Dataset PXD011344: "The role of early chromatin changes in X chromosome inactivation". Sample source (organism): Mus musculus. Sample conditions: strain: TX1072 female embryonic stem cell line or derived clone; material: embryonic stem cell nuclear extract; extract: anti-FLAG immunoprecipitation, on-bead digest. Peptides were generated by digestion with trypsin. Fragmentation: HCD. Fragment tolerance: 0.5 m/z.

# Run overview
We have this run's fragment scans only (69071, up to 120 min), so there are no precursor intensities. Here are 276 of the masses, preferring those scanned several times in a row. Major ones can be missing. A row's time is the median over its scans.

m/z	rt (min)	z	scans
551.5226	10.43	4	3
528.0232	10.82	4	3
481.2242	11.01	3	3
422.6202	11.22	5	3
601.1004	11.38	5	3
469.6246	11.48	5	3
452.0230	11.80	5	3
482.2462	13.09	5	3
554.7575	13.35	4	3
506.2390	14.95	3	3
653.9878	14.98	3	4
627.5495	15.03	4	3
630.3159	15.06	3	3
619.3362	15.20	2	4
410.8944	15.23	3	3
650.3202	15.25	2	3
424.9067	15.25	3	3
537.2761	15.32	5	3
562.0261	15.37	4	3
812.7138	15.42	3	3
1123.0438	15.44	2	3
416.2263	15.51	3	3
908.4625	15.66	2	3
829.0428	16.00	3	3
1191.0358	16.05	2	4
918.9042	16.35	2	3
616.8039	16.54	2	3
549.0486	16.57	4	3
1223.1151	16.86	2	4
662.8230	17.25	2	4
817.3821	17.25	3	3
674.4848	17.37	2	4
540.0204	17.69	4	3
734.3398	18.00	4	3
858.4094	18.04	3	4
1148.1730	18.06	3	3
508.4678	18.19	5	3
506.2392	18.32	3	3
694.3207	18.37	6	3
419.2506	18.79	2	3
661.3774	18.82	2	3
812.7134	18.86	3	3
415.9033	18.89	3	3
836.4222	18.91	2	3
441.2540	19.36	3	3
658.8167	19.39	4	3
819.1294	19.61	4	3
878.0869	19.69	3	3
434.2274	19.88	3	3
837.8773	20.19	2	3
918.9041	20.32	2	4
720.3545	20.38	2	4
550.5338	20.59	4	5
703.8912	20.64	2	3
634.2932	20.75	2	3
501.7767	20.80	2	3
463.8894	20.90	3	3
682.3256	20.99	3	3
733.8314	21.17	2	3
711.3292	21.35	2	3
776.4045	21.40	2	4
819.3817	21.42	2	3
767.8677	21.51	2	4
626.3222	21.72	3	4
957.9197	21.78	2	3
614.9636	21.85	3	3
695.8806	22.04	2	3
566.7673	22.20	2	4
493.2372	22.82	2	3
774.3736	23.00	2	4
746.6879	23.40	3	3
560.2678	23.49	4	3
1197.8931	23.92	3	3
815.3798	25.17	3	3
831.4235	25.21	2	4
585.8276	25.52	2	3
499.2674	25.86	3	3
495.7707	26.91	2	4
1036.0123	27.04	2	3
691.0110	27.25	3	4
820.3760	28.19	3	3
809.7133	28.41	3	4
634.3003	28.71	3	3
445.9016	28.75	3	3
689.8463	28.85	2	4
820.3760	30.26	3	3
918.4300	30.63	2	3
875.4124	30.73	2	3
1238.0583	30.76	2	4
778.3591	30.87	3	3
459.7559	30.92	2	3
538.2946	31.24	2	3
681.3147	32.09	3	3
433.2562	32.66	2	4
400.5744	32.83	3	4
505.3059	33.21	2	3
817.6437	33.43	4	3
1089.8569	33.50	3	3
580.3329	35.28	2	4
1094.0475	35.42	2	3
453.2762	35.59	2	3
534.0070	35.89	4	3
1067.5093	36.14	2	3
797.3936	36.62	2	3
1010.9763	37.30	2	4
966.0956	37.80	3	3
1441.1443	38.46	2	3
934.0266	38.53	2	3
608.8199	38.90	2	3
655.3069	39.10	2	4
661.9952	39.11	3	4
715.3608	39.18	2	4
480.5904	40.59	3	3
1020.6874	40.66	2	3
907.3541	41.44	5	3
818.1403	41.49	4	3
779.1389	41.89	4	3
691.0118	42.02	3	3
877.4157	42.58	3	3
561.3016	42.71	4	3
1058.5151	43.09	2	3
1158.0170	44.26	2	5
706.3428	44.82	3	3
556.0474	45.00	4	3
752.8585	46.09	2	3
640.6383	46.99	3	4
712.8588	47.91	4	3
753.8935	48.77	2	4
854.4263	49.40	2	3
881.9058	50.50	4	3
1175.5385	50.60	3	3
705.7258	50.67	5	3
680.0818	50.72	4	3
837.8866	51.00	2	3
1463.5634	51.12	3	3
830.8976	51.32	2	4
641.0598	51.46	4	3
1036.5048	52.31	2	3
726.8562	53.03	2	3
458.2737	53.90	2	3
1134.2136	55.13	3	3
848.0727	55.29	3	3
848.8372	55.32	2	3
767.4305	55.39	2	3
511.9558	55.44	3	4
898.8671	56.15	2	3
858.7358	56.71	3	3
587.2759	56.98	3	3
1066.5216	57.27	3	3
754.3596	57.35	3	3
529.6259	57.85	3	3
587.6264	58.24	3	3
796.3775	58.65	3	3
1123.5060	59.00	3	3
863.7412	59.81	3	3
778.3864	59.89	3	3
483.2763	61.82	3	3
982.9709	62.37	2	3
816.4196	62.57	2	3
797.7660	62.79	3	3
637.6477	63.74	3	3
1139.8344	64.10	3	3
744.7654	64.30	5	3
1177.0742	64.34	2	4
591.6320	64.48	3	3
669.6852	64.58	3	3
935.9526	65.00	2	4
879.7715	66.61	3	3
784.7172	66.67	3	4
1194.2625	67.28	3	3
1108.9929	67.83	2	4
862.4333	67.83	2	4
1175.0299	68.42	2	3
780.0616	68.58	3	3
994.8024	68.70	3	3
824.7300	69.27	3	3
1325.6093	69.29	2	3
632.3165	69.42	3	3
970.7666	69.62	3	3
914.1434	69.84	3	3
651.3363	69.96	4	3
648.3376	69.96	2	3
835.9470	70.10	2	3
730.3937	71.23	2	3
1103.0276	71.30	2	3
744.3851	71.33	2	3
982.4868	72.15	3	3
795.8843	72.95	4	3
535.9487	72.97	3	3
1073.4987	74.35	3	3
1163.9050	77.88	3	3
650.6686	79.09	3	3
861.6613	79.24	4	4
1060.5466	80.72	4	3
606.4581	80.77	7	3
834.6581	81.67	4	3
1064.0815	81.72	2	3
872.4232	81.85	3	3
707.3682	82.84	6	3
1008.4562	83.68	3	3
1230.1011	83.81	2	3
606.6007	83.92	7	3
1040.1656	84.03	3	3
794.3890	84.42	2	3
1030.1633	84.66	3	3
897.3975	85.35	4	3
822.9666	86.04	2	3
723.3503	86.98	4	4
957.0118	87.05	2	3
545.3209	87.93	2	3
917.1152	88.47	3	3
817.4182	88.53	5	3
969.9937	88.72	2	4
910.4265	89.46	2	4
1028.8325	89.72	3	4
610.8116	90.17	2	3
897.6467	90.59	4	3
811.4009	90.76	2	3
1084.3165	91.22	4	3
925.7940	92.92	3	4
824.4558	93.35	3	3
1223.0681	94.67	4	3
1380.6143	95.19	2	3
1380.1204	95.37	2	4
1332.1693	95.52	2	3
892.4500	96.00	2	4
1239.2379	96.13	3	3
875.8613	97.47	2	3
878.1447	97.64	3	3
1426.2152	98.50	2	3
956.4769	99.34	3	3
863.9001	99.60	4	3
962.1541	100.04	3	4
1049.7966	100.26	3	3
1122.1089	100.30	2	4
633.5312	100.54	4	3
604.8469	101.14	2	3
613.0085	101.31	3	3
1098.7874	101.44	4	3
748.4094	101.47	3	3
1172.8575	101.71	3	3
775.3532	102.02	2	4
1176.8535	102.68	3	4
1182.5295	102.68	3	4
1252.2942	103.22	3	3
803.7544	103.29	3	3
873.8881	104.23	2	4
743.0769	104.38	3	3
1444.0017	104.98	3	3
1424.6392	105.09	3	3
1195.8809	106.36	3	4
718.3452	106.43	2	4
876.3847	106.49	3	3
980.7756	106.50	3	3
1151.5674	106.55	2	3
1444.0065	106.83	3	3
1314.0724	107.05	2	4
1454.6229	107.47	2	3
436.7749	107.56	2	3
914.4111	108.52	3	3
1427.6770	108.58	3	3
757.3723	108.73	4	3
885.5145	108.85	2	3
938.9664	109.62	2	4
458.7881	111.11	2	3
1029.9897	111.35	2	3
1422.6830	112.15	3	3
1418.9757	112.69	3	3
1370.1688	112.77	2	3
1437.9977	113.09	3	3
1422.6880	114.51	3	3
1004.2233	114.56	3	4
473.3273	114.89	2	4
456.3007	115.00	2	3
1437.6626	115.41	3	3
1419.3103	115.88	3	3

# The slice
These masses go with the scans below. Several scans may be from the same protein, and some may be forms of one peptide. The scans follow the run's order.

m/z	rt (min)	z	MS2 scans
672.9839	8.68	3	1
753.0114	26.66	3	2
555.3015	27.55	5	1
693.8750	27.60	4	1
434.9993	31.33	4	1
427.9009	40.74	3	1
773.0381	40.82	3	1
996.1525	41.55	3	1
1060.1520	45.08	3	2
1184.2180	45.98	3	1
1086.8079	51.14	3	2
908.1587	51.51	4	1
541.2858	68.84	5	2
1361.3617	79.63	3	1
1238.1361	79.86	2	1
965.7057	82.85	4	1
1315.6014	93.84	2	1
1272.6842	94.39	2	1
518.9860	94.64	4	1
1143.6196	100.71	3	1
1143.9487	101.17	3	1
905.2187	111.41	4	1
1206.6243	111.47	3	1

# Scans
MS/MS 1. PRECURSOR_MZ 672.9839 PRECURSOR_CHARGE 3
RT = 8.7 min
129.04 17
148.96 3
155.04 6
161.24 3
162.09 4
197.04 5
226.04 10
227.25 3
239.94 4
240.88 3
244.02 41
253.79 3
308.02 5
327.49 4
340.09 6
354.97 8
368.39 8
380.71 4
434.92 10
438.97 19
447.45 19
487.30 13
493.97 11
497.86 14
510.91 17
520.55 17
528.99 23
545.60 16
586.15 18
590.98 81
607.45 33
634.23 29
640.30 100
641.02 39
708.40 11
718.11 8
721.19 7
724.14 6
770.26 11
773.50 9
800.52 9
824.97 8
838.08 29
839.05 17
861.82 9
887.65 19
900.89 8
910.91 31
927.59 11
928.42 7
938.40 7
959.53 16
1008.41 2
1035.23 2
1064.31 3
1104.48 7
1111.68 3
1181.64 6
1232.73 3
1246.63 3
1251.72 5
Sequence: VPGNSS(+79.97)KSPRPEDNVEPK - tentative; VPGNS(+79.97)SKSPRPEDNVEPK - doubtful; VPGNSSKS(+79.97)PRPEDNVEPK - doubtful
Too few site-determining ions to place the modification firmly.
Labelled peaks, assuming the first: y2 (244.02), y5 (586.15), y10++ (590.98), y11++ (634.23), y16++ (910.91), y17++ (959.53), b2 (197.04), b16++ (887.65), y1-H2O (129.04), y3-H2O (354.97), y16-H3PO4++ (861.82), b14-H3PO4++ (724.14), a4 (340.09), a3 or y2-H2O (226.04), b10++ or b11-H3PO4++ (545.60), y16+++ or y17-H3PO4+++ (607.45), precursor-H3PO4+++ (640.30)

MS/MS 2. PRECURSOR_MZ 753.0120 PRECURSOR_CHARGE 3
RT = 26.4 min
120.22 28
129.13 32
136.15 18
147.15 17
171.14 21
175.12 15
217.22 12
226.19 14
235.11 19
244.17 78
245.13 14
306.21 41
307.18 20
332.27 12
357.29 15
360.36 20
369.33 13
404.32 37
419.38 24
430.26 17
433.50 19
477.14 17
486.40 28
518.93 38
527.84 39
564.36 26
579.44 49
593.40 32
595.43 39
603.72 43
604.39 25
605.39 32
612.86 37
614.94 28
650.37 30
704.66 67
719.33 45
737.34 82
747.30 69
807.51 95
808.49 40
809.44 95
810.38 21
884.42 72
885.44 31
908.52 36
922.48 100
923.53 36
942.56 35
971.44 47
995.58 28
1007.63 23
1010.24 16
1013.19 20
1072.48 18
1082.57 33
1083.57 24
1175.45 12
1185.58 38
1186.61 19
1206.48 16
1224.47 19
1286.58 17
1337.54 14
Sequence: RDSAYGSFSTCSSTPDHTLPK - confident
Labelled peaks: y1 (147.15), y2 (244.17), y3 (357.29), y5 (595.43), y7 (807.51), y7++ (404.32), y8 (908.52), y9 (995.58), y10 (1082.57), y11 (1185.58), y11++ (593.40), y12 (1286.58), b4 (430.26), b6 (650.37), b7 (737.34), b7++ (369.33), b8 (884.42), b9 (971.44), b9++ (486.40), b10 (1072.48), b11 (1175.45), b19++ (1007.63), b20+++ (704.66), y2-H2O (226.19), b7-H2O (719.33), b10-H2O++ (527.84), b11-H2O++ (579.44), a1 or y1-H2O (129.13), precursor-H2O+++ (747.30), imm F (120.22), imm Y (136.15), y7 13C (808.49), b8 13C (885.44), y10 13C (1083.57), y11 13C (1186.61)

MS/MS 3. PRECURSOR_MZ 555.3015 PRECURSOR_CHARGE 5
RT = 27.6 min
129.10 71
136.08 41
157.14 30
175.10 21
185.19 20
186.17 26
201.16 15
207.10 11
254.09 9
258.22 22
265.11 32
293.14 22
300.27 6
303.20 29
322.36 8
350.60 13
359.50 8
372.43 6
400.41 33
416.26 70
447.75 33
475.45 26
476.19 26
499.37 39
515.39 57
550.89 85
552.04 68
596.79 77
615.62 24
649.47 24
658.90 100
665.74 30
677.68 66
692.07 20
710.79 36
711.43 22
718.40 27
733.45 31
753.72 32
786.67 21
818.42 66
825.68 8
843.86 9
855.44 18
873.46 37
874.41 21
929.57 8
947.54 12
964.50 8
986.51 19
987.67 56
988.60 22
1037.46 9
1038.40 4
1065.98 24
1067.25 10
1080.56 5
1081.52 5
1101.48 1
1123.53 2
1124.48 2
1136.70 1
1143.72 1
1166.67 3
Sequence: LDRETEELHHDRVTLEVGKVIQR - confident
Labelled peaks: y1 (175.10), y2 (303.20), y3 (416.26), y4 (515.39), y5++ (322.36), y7++ (400.41), y14++ (825.68), y14+++ (550.89), y15+++ (596.79), b7 (873.46), b8 (986.51), b9 (1123.53), b16++ (987.67), b16+++ (658.90), b17++ (1037.46), b17+++ (692.07), b18++ (1065.98), b18+++ (710.79), b20+++ (786.67), y1-H2O (157.14), b7-H2O (855.44), a2 (201.16), b19+++ or y19+++ (753.72), b7 13C (874.41), b9 13C (1124.48)

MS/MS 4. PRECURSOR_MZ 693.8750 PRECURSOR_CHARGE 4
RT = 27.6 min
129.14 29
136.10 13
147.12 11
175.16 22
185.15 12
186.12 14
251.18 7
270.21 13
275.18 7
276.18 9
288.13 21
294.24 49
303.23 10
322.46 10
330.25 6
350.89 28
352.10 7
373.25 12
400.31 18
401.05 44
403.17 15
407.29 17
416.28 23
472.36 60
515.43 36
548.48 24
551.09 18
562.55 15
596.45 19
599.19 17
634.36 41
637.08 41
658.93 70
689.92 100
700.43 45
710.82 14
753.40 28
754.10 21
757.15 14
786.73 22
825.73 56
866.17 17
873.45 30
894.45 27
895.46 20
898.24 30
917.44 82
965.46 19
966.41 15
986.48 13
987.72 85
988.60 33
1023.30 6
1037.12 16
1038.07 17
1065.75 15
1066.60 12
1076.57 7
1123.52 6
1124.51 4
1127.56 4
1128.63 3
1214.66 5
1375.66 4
The same neutral mass as scan 3, at another charge and at about the same time. The peaks in common include scan 3's y2, y3, y4, y5++, y7++, y14++, y14+++ and y15+++.
Sequence: LDRETEELHHDRVTLEVGKVIQR - confident
Labelled peaks: y1 (175.16), y2 (303.23), y3 (416.28), y4 (515.43), y5++ (322.46), y6 (700.43), y6++ (350.89), y7++ (400.31), y13++ (757.15), y14++ (825.73), y14+++ (551.09), y15++ (894.45), y15+++ (596.45), y16+++ (634.36), b7 (873.45), b8 (986.48), b9 (1123.52), b9++ (562.55), b11 (1375.66), b16++ (987.72), b16+++ (658.93), b17++ (1037.12), b18++ (1065.75), b18+++ (710.82), b20+++ (786.73), b9 13C (1124.51)

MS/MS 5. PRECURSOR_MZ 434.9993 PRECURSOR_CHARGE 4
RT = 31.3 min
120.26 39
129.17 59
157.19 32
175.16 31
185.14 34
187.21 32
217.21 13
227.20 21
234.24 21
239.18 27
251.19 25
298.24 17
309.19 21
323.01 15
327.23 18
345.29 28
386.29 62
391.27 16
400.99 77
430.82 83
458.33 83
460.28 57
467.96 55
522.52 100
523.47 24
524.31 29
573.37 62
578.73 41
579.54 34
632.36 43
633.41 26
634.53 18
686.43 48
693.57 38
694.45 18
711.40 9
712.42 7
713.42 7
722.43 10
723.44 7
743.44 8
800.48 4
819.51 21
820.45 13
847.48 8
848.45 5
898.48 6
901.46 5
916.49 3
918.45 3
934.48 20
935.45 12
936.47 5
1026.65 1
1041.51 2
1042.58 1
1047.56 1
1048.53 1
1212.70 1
Sequence: HTLTQIKDAIRDGLR - confident
Labelled peaks: y1 (175.16), y3 (345.29), y4 (460.28), y7++ (400.99), y8++ (458.33), y9++ (522.52), y10++ (578.73), y10+++ (386.29), y12++ (693.57), b2 (239.18), b2++ (120.26), b4++ (227.20), y1-H2O (157.19), y3-H2O (327.23), y6-H2O (711.40), y8-NH3 (898.48), precursor-H2O++++ (430.82)

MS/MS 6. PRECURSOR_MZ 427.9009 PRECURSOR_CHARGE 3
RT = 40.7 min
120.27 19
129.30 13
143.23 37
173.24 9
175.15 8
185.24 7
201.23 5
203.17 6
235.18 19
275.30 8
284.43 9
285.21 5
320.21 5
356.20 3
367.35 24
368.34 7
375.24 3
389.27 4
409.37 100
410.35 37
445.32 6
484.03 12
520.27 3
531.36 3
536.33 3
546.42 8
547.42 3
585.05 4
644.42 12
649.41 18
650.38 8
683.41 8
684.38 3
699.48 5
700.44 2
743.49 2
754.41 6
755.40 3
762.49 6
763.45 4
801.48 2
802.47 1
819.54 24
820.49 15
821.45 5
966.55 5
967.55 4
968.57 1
Sequence: LSDFGLCTGLKK - confident
Labelled peaks: y2 (275.30), y4 (445.32), y5 (546.42), y6 (649.41), y7 (762.49), y8 (819.54), y9 (966.55), y9++ (484.03), y11++ (585.05), b2 (201.23), b5 (520.27), a2 (173.24), imm F (120.27), y5 13C (547.42), y6 13C (650.38), y7 13C (763.45), y8 13C (820.49), y9 13C (967.55)

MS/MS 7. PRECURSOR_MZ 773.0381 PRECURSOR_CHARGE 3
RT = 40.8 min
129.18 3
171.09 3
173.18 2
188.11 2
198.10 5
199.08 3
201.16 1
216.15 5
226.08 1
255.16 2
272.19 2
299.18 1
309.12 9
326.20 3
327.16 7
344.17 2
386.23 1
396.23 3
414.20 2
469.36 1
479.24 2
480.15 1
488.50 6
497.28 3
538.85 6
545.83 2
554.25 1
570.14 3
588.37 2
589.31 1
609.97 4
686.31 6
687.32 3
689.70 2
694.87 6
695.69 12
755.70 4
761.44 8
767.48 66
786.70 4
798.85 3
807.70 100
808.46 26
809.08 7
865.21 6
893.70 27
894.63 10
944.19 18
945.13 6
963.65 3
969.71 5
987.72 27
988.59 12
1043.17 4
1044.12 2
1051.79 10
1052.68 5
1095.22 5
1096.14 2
Sequence: QSQSTGDPQGLQDRPSCFIPR - confident
Labelled peaks: y8++ (488.50), y10++ (609.97), y12++ (694.87), y14++ (807.70), y15++ (865.21), y17++ (944.19), y18++ (987.72), y19++ (1051.79), y20++ (1095.22), b2 (216.15), b3 (344.17), y2-NH3 (255.16), b2-H2O (198.10), b3-H2O (326.20), b3-NH3 (327.16), b4-NH3 (414.20), a2 (188.11), y19-H2O+++ or y19-NH3+++ (695.69), y16++ or b17++ (893.70), precursor-H2O+++ (767.48)

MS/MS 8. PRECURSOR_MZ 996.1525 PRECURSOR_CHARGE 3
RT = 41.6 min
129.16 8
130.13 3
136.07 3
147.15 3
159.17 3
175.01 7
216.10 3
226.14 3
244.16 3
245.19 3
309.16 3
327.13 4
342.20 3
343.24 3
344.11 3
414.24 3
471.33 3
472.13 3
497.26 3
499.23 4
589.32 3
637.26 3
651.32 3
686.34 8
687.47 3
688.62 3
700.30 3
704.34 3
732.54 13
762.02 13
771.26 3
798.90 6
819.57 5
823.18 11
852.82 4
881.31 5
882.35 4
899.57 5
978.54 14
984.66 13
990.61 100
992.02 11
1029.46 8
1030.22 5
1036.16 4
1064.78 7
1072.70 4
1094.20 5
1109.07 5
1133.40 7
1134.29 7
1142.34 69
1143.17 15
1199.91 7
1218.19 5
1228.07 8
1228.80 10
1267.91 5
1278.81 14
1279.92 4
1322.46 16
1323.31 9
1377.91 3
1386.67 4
Against scan 7, this peptide measures about 669.34 Da heavier. Recurring here: scan 7's b3. Shifted by that mass, divided by the ion's charge: that scan's y8++ to 823.18 (y15++ here), y12++ to 1029.46 (y19++ here), y14++ to 1142.34 (y21++ here), y17++ to 1278.81 (y24++ here), y18++ to 1322.46 (y25++ here).
Sequence: QSQSTGDPQGLQDRPSCFIPRVPGNSSK - fairly confident
Labelled peaks: y1 (147.15), y9++ (471.33), y15++ (823.18), y19++ (1029.46), y21++ (1142.34), y21+++ (762.02), y23++ (1228.07), y24++ (1278.81), y25++ (1322.46), b3 (344.11), b7 (704.34), y1-H2O (129.16), y18-H2O++ (992.02), b3-NH3 (327.13), b7-H2O (686.34), b7-H2O 13C (687.47)

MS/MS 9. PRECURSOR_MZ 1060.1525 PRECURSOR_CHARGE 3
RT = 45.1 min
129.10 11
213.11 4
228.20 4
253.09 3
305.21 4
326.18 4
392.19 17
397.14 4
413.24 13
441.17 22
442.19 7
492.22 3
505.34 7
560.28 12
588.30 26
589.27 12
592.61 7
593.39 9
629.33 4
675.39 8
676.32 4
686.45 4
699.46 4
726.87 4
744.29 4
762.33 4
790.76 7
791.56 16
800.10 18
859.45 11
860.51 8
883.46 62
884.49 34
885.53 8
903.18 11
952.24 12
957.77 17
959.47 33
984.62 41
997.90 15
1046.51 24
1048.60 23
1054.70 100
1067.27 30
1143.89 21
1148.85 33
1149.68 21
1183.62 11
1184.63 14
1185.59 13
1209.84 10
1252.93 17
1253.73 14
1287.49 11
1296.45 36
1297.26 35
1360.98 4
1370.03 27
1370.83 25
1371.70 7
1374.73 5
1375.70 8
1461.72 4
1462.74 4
Sequence: TSDHFSSMGSIDSLDHSSQLYPSGHLSSAK - confident
Labelled peaks: y3 (305.21), y4 (392.19), y5 (505.34), y5++ (253.09), y7 (699.46), y9 (883.46), y10 (1046.51), y13 (1374.73), y14 (1461.72), y15++ (800.10), y18++ (957.77), y22++ (1143.89), y24++ (1252.93), y25++ (1296.45), y26++ (1370.03), y27+++ (959.47), b4 (441.17), b5 (588.30), b6 (675.39), b7 (762.33), b16++ (859.45), b17++ (903.18), b20++ (1067.27), b21++ (1148.85), y1-H2O (129.10), b7-H2O (744.29), a4 (413.24), a5 (560.28), b4 13C (442.19), b5 13C (589.27), b6 13C (676.32), y9 13C (884.49), y14 13C (1462.74)

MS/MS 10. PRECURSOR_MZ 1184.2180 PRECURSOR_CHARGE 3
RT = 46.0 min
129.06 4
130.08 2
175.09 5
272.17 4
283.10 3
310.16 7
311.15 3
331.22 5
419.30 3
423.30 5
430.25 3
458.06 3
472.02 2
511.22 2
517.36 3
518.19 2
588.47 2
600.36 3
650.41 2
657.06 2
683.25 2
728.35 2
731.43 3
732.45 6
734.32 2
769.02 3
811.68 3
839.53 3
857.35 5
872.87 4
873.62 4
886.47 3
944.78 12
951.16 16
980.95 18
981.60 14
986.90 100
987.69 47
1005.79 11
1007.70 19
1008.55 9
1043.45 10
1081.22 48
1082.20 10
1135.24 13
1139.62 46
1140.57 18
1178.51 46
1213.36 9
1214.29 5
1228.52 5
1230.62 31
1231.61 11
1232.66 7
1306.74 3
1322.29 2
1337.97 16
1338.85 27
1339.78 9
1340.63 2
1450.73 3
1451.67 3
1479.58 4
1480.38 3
Sequence: RDSAYGSFSTCSSTPDHTLPKADASSTENILYK at M+1 - tentative; RDSAYGSFSTCSSTPDHTLPKADASSTEN(+0.98)ILYK - doubtful
The 1 Da shift has two readings: isotope or deamidation.
Labelled peaks, assuming the first: y2 (310.16), y3 (423.30), y14++ (769.02), y17++ (944.78), y28+++ (986.90), b2 (272.17), b4 (430.25), b18++ (951.16), b19++ (1007.70), b23++ (1213.36), b29+++ (1005.79), b30+++ (1043.45), b31+++ (1081.22), b32+++ (1135.24), y23-H2O++ (1230.62), a3 (331.22), y28-NH3+++ or y28-H2O+++ (980.95)

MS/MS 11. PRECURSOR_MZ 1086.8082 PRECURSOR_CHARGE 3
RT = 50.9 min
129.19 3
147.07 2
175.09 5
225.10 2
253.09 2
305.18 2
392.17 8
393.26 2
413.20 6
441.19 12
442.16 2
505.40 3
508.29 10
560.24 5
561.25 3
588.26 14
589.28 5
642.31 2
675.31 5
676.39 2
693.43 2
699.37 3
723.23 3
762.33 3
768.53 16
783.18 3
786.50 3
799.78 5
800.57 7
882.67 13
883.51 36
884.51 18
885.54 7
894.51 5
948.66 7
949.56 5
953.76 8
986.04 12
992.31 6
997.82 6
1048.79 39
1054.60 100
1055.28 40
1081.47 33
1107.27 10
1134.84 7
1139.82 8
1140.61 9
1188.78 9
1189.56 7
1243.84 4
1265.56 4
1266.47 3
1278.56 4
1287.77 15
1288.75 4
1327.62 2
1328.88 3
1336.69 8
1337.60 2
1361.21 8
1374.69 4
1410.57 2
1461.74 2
Sequence: none found

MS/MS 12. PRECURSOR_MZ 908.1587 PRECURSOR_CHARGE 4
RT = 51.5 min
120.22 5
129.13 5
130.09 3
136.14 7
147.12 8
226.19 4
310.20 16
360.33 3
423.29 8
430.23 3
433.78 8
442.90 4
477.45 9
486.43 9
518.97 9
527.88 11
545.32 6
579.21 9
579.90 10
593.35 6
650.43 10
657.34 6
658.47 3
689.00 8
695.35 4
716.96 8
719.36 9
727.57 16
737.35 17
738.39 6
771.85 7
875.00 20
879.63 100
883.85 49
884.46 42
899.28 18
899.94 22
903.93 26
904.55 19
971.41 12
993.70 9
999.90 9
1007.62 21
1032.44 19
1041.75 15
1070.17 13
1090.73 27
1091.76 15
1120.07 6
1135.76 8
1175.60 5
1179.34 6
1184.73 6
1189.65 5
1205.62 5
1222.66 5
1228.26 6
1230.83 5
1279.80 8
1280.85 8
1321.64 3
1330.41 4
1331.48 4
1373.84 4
Sequence: RDSAYGSFSTCSSTPDHTLPKADASS(+79.97)TENILYK - tentative; RDSAYGSFSTCSSTPDHTLPKADAS(+79.97)STENILYK - doubtful; RDSAYGSFSTCSSTPDHTLPKADASST(+79.97)ENILYK - doubtful
Too few site-determining ions to place the modification firmly.
Labelled peaks, assuming the first: y1 (147.12), y2 (310.20), y3 (423.29), y5 (650.43), y10 (1205.62), y19++ (1090.73), y19+++ (727.57), y21++ (1184.73), y22++ (1228.26), y23++ (1279.80), y24++ (1330.41), y25++ (1373.84), b4 (430.23), b5 (593.35), b7 (737.35), b8 (884.46), b8++ (442.90), b9 (971.41), b9++ (486.43), b19++ (1007.62), b21++ (1120.07), b29+++ (1032.44), b30+++ (1070.17), y9-H3PO4++ (518.97), y11-H3PO4 (1222.66), y21-H3PO4++ (1135.76), y22-H3PO4++ (1179.34), y23-H3PO4++ (1230.83), b7-H2O (719.36), b10-H2O++ (527.88), b13-H2O (1331.48), b14-H2O++ (716.96), precursor-H3PO4++++ (883.85), precursor-H2O++++ (903.93), imm F (120.22), imm Y (136.14), b7 13C (738.39)

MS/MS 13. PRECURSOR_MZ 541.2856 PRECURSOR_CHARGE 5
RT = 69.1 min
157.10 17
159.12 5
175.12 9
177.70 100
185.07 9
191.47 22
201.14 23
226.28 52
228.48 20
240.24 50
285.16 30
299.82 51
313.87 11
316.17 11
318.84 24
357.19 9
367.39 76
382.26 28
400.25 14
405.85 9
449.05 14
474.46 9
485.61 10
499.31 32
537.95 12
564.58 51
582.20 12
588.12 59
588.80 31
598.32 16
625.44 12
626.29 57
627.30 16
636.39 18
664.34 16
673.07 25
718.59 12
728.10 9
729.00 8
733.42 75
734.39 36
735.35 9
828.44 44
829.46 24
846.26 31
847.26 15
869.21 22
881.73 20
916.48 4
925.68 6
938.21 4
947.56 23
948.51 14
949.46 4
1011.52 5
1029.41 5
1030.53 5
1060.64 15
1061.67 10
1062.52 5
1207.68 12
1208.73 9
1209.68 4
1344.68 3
Sequence: ARGPPFSDLASMQHFITLPHVQPR - confident
Labelled peaks: y1 (175.12), y3 (400.25), y4 (499.31), y5 (636.39), y5++ (318.84), y6 (733.42), y6++ (367.39), y8 (947.56), y8++ (474.46), y9 (1060.64), y10 (1207.68), y11 (1344.68), y11++ (673.07), y14++ (846.26), y14+++ (564.58), y15++ (881.73), y15+++ (588.12), y16++ (938.21), y17+++ (664.34), b3 (285.16), b4 (382.26), b5++ (240.24), b6 (626.29), b6++ (313.87), b7++ (357.19), b8 (828.44), y1-H2O (157.10), y12-H2O++ (728.10), a6 (598.32), precursor-H2O^5 (537.95), b6 13C (627.30), y6 13C (734.39), y8 13C (948.51), y9 13C (1061.67), y10 13C (1208.73)

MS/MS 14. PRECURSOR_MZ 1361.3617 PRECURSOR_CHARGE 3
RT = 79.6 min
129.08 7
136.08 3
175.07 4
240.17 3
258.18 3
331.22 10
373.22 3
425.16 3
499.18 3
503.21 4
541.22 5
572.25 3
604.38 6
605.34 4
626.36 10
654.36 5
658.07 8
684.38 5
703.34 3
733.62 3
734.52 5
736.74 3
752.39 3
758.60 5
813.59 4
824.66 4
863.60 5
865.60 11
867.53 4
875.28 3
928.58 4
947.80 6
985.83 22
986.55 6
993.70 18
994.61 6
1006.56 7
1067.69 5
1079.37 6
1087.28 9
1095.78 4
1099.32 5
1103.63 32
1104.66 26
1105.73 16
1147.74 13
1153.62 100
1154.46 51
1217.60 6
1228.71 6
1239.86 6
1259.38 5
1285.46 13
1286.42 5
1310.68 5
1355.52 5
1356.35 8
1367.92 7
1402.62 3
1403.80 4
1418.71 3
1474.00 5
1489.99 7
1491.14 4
Sequence: no reliable match

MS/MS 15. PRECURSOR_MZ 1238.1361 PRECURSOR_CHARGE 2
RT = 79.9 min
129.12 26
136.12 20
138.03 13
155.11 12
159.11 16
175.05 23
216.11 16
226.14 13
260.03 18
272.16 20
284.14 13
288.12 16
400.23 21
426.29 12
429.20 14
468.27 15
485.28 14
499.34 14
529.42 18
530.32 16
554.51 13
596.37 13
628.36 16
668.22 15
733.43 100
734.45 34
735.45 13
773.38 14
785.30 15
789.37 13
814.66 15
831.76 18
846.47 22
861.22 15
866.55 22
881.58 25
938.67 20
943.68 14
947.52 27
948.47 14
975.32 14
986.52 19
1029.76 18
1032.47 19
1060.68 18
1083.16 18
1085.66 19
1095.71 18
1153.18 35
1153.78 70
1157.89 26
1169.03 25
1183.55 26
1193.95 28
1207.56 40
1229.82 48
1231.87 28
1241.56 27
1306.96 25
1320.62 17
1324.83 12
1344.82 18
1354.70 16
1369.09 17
Relative to scan 13, the neutral mass is about 227.13 Da lighter. Shared peaks include scan 13's y3, y4, y6, y8, y9, y10, y11 and y15++. Shifted by that mass: scan 13's b4 to 155.11 (b2 here).
Sequence: GPPFSDLASMQHFITLPHVQPR - confident
Labelled peaks: y1 (175.05), y2 (272.16), y3 (400.23), y4 (499.34), y6 (733.43), y7 (846.47), y8 (947.52), y9 (1060.68), y10 (1207.56), y11 (1344.82), y15++ (881.58), b2 (155.11), b8 (785.30), b5-H2O (468.27), y6 13C (734.45), y8 13C (948.47)

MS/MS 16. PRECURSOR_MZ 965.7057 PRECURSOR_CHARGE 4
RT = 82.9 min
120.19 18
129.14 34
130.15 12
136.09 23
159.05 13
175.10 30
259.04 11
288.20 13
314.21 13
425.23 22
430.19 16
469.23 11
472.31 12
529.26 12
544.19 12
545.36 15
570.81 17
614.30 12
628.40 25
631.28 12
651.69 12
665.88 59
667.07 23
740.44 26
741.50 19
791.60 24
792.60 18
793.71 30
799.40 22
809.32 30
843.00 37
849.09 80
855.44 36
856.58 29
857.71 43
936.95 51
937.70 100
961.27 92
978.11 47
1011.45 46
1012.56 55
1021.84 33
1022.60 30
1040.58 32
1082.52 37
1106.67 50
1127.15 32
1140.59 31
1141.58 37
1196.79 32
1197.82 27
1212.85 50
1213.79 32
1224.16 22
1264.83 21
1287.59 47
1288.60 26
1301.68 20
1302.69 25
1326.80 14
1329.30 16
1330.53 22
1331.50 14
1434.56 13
Sequence: FCCEWEHRIGAPGVEEIKNNLFFEGVDWEHIR - fairly confident
Labelled peaks: y1 (175.10), y2 (288.20), y3 (425.23), y5 (740.44), y6 (855.44), y8 (1011.45), y9 (1140.59), y9++ (570.81), y10 (1287.59), y11 (1434.56), y21++ (1264.83), y26+++ (1021.84), b10++ (631.28), precursor-H2O++++ (961.27), imm W (159.05), y10 13C (1288.60)

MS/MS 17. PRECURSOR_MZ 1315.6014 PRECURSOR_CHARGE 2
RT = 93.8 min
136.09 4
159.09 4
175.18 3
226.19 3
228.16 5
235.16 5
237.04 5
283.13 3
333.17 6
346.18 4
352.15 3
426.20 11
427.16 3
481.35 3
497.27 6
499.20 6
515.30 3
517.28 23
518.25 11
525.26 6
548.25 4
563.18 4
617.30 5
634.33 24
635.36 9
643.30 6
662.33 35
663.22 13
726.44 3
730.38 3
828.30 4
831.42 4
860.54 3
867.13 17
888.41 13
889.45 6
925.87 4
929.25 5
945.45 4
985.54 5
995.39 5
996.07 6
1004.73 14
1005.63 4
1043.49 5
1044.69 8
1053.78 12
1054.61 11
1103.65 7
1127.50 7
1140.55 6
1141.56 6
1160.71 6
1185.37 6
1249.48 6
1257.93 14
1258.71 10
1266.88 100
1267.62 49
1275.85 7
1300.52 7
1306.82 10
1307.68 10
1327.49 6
Sequence: YFDVHPEPAASLFLNTSGS(+79.97)PSWK - leaning; YFDVHPEPAASLFLNTS(+79.97)GSPSWK - doubtful
Too few site-determining ions to place the modification firmly.
Labelled peaks, assuming the first: y2 (333.17), y4 (517.28), y7 (828.30), y8 (929.25), y9 (1043.49), y19++ (1053.78), y21++ (1160.71), b3 (426.20), b4 (525.26), b5 (662.33), b7 (888.41), b8 (985.54), b10 (1127.50), b12 (1327.49), y4-H2O (499.20), y6-H3PO4 (643.30), y7-H3PO4 (730.38), y8-H3PO4 (831.42), y9-H3PO4 (945.45), y19-H3PO4++ (1004.73), y19-H2O++ (1044.69), a2 (283.13), a4 (497.27), a5 (634.33), a7 (860.54), precursor-H3PO4++ (1266.88), precursor-H2O++ (1306.82), imm W (159.09), b3 13C (427.16), b5 13C (663.22), b7 13C (889.45)

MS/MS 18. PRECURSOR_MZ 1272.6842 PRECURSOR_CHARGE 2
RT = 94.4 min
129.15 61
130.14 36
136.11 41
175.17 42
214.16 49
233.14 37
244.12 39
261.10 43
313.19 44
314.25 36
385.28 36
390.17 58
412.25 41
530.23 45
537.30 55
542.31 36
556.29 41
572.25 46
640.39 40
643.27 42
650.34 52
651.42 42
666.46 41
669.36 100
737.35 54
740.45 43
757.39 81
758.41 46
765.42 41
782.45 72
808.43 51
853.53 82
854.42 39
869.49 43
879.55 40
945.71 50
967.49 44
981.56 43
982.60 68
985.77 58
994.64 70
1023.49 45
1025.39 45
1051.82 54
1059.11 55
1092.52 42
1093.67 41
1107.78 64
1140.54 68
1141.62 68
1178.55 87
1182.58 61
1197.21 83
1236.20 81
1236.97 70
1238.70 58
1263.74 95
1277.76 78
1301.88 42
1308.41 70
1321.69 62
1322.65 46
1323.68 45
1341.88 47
Sequence: AAAVDKLLAGDEIVAINDVSLSGFR - confident
Labelled peaks: y1 (175.17), y6 (666.46), y7 (765.42), y9 (994.64), y10 (1107.78), y11 (1178.55), y12 (1277.76), y20++ (1059.11), b3 (214.16), b4 (313.19), b6 (556.29), b7 (669.36), b8 (782.45), b9 (853.53), b11 (1025.39), precursor-H2O++ (1263.74), b9 13C (854.42)

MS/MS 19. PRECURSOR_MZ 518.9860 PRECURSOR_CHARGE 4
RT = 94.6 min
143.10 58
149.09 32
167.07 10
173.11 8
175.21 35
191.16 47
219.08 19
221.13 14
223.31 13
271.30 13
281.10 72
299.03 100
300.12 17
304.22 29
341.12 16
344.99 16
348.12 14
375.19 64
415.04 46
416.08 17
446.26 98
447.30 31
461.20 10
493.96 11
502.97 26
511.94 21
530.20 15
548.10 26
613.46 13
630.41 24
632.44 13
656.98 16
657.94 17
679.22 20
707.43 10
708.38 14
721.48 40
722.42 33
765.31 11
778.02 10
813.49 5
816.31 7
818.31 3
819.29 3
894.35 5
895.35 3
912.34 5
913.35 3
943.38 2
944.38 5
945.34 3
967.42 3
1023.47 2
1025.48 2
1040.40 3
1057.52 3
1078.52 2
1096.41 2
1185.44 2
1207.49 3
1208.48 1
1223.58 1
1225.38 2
Sequence: CPCAQKICPDPGSDPEGSLR - confident
Labelled peaks: y1 (175.21), y5++ (281.10), b3 (304.22), b5 (502.97), b9 (944.38), b10++ (530.20), b14++ (708.38), y2-NH3 (271.30), a2 (173.11), a8 (819.29), y3 or b4 (375.19), b9 13C (945.34)

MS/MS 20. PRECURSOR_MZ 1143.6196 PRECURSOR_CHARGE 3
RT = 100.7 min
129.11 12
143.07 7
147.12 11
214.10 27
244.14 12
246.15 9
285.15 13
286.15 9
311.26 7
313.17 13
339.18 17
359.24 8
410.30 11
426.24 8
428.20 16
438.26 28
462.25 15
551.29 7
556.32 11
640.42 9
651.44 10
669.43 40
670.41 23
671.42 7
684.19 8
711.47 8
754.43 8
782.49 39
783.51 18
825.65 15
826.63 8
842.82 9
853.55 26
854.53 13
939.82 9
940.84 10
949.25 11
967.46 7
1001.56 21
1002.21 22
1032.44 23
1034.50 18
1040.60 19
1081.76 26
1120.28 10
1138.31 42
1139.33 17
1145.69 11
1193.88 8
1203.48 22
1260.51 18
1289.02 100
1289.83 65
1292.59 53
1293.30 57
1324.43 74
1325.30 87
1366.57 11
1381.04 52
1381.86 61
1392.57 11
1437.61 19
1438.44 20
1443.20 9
Relative to scan 18, the neutral mass is about 884.48 Da heavier. Recurring here: scan 18's b3, b4, b6, b7, b8 and b9.
Sequence: AAAVDKLLAGDEIVAINDVSLSGFRQEAICLVK - confident
Labelled peaks: y1 (147.12), y2 (246.15), y3 (359.24), y4 (462.25), y15++ (825.65), y19++ (1032.44), y20++ (1081.76), y21++ (1138.31), y23++ (1260.51), y24++ (1289.02), y25++ (1324.43), y26++ (1381.04), y28+++ (1001.56), y32+++ (1120.28), b2 (143.07), b3 (214.10), b4 (313.17), b5 (428.20), b6 (556.32), b7 (669.43), b8 (782.49), b9 (853.55), b14++ (684.19), b25+++ (842.82), b27++ (1392.57), y1-H2O (129.11), y22-H2O++ (1193.88), b5-H2O (410.30), b7-H2O (651.44), a8 (754.43), y17++ or b19++ (939.82), b7 13C (670.41), b8 13C (783.51), b9 13C (854.53)

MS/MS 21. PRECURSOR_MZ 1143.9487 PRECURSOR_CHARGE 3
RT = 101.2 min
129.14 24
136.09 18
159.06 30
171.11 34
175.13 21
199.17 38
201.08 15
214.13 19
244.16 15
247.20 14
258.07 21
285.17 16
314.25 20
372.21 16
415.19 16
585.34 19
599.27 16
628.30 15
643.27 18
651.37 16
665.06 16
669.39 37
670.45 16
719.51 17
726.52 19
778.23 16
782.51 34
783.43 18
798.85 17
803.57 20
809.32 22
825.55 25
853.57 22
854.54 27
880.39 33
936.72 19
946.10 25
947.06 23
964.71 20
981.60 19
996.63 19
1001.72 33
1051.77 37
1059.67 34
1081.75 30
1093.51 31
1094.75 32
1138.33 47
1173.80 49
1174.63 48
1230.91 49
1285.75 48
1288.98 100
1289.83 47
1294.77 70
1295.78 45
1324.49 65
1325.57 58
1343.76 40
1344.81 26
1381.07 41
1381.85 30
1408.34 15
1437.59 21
Relative to scan 20, the neutral mass is about 0.99 Da heavier. Shared peaks include that scan's b3, b7, b8, b9, y24++, y25++, y26++ and y28+++.
Sequence: AAAVDKLLAGDEIVAIN(+0.98)DVSLSGFRQEAICLVK - tentative; AAAVDKLLAGDEIVAINDVSLSGFRQ(+0.98)EAICLVK - doubtful; AAAVDKLLAGDEIVAINDVSLSGFRQEAICLVK at M+1 - doubtful
Labelled peaks, assuming the first: y9 (1059.67), y18+++ (665.06), y24++ (1288.98), y25++ (1324.49), y26++ (1381.07), y28+++ (1001.72), b3 (214.13), b7 (669.39), b8 (782.51), b9 (853.57), b15++ (719.51), y1-H2O (129.14), y6-H2O (628.30), b7-H2O (651.37), a4 (285.17), y15++ or a9 (825.55), b15 or y27++ (1437.59), b7 13C (670.45), b8 13C (783.43)

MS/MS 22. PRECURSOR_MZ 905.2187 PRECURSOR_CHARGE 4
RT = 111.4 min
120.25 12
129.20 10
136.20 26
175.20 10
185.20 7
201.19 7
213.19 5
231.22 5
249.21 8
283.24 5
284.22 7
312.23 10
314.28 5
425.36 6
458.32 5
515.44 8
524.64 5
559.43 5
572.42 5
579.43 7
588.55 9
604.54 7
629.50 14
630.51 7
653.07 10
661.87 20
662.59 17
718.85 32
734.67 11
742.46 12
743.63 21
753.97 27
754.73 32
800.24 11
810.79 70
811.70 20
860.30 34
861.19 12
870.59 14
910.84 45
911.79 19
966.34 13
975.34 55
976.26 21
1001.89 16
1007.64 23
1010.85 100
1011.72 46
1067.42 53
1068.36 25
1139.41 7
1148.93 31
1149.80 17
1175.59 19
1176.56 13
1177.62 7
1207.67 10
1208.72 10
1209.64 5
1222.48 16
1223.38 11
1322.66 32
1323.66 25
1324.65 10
Sequence: KDTLTEEETQFYIAETVLAIDSIHQLGFIHR - confident
Labelled peaks: y1 (175.20), y2 (312.23), y3 (425.36), y3++ (213.19), y4 (572.42), y5 (629.50), y6 (742.46), y7 (870.59), y8 (1007.64), y10 (1207.67), y10++ (604.54), y12++ (718.85), y13++ (753.97), y14++ (810.79), y15++ (860.30), y16++ (910.84), y17++ (975.34), y18++ (1010.85), y19++ (1067.42), y21++ (1222.48), b4 (458.32), b5 (559.43), b10 (1175.59), b10++ (588.55), b12++ (743.63), b11++ or y11++ (661.87), b13++ or b7-NH3 (800.24), y20++ or b20++ (1148.93), y11 or b11 (1322.66), imm F (120.25), imm Y (136.20), y5 13C (630.51), b10 13C (1176.56)

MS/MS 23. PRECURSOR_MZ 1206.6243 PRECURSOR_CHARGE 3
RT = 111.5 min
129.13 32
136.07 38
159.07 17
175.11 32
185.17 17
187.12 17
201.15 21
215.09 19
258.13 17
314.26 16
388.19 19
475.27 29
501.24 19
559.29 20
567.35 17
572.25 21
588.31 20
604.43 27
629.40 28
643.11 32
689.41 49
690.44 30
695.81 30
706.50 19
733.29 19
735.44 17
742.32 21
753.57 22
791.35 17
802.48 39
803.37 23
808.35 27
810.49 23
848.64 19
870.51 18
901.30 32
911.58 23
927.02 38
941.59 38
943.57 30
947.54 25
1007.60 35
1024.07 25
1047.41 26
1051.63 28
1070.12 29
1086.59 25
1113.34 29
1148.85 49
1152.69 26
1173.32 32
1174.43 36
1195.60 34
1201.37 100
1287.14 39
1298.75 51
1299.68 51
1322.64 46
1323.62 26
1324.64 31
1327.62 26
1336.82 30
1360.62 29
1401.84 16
The same neutral mass as scan 22, in a different charge state and at about the same time. Recurring here: scan 22's y1, y4, y5, y6, y7, y8, y10++ and y14++.
Sequence: KDTLTEEETQFYIAETVLAIDSIHQLGFIHR - fairly confident; KDTLTEEETQFYISETVLAIDAIHQLGFIHR - doubtful
The fragments do not clearly separate these candidates.
Labelled peaks, assuming the first: y1 (175.11), y4 (572.25), y5 (629.40), y6 (742.32), y7 (870.51), y8 (1007.60), y10++ (604.43), y14++ (810.49), y23++ (1336.82), b5 (559.29), b9 (1047.41), b10++ (588.31), b16-H2O++ (941.59), y20++ or b20++ (1148.85), y11 or b11 (1322.64), imm Y (136.07)

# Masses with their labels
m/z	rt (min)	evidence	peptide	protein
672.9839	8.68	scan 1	VPGNSS(+79.97)KSPRPEDNVEPK (site uncertain)	Shroom2
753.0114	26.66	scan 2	RDSAYGSFSTCSSTPDHTLPK	Shroom2
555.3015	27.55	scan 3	LDRETEELHHDRVTLEVGKVIQR	Edf1
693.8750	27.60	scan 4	LDRETEELHHDRVTLEVGKVIQR	Edf1
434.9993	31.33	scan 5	HTLTQIKDAIRDGLR	Cct6a
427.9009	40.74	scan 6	LSDFGLCTGLKK	Stk38 (or a close relative)
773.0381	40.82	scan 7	QSQSTGDPQGLQDRPSCFIPR	Shroom2
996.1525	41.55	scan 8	QSQSTGDPQGLQDRPSCFIPRVPGNSSK	Shroom2
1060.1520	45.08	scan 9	TSDHFSSMGSIDSLDHSSQLYPSGHLSSAK	Shroom2
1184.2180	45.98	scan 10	RDSAYGSFSTCSSTPDHTLPKADASSTENILYK at M+1 (uncertain)	Shroom2, if the peptide is right
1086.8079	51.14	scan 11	unknown	-
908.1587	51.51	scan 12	RDSAYGSFSTCSSTPDHTLPKADASS(+79.97)TENILYK (site uncertain)	Shroom2
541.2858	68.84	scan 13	ARGPPFSDLASMQHFITLPHVQPR	Shroom2
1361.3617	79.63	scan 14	unknown	-
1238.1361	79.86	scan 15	GPPFSDLASMQHFITLPHVQPR	Shroom2
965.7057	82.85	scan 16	FCCEWEHRIGAPGVEEIKNNLFFEGVDWEHIR	Stk38
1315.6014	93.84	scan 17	YFDVHPEPAASLFLNTSGS(+79.97)PSWK (site uncertain)	Shroom2
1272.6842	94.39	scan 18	AAAVDKLLAGDEIVAINDVSLSGFR	Shroom2
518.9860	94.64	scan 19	CPCAQKICPDPGSDPEGSLR	Gtf3c1
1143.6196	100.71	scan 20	AAAVDKLLAGDEIVAINDVSLSGFRQEAICLVK	Shroom2
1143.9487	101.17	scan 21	AAAVDKLLAGDEIVAIN(+0.98)DVSLSGFRQEAICLVK (uncertain)	Shroom2, if the peptide is right
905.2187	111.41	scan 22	KDTLTEEETQFYIAETVLAIDSIHQLGFIHR	Stk38
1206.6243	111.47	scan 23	KDTLTEEETQFYIAETVLAIDSIHQLGFIHR	Stk38

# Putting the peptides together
- Scans 1, 2, 7, 8, 9, 12, 13, 15, 17, 18 and 20: 11 peptides of Protein Shroom2 (Shroom2, A2ALU4). These scans cover residues 62-94, 122-144, 168-197, 211-243, 257-295 and 341-364 of its 1481 residues. Scans 10 and 21 may belong here too.
- Scans 6, 16, 22 and 23: 3 peptides of Serine/threonine-protein kinase 38 (Stk38, Q91VJ4). These scans cover residues 181-211, 228-239 and 360-391 of its 465 residues. 1 of the peptides could also come from a close relative.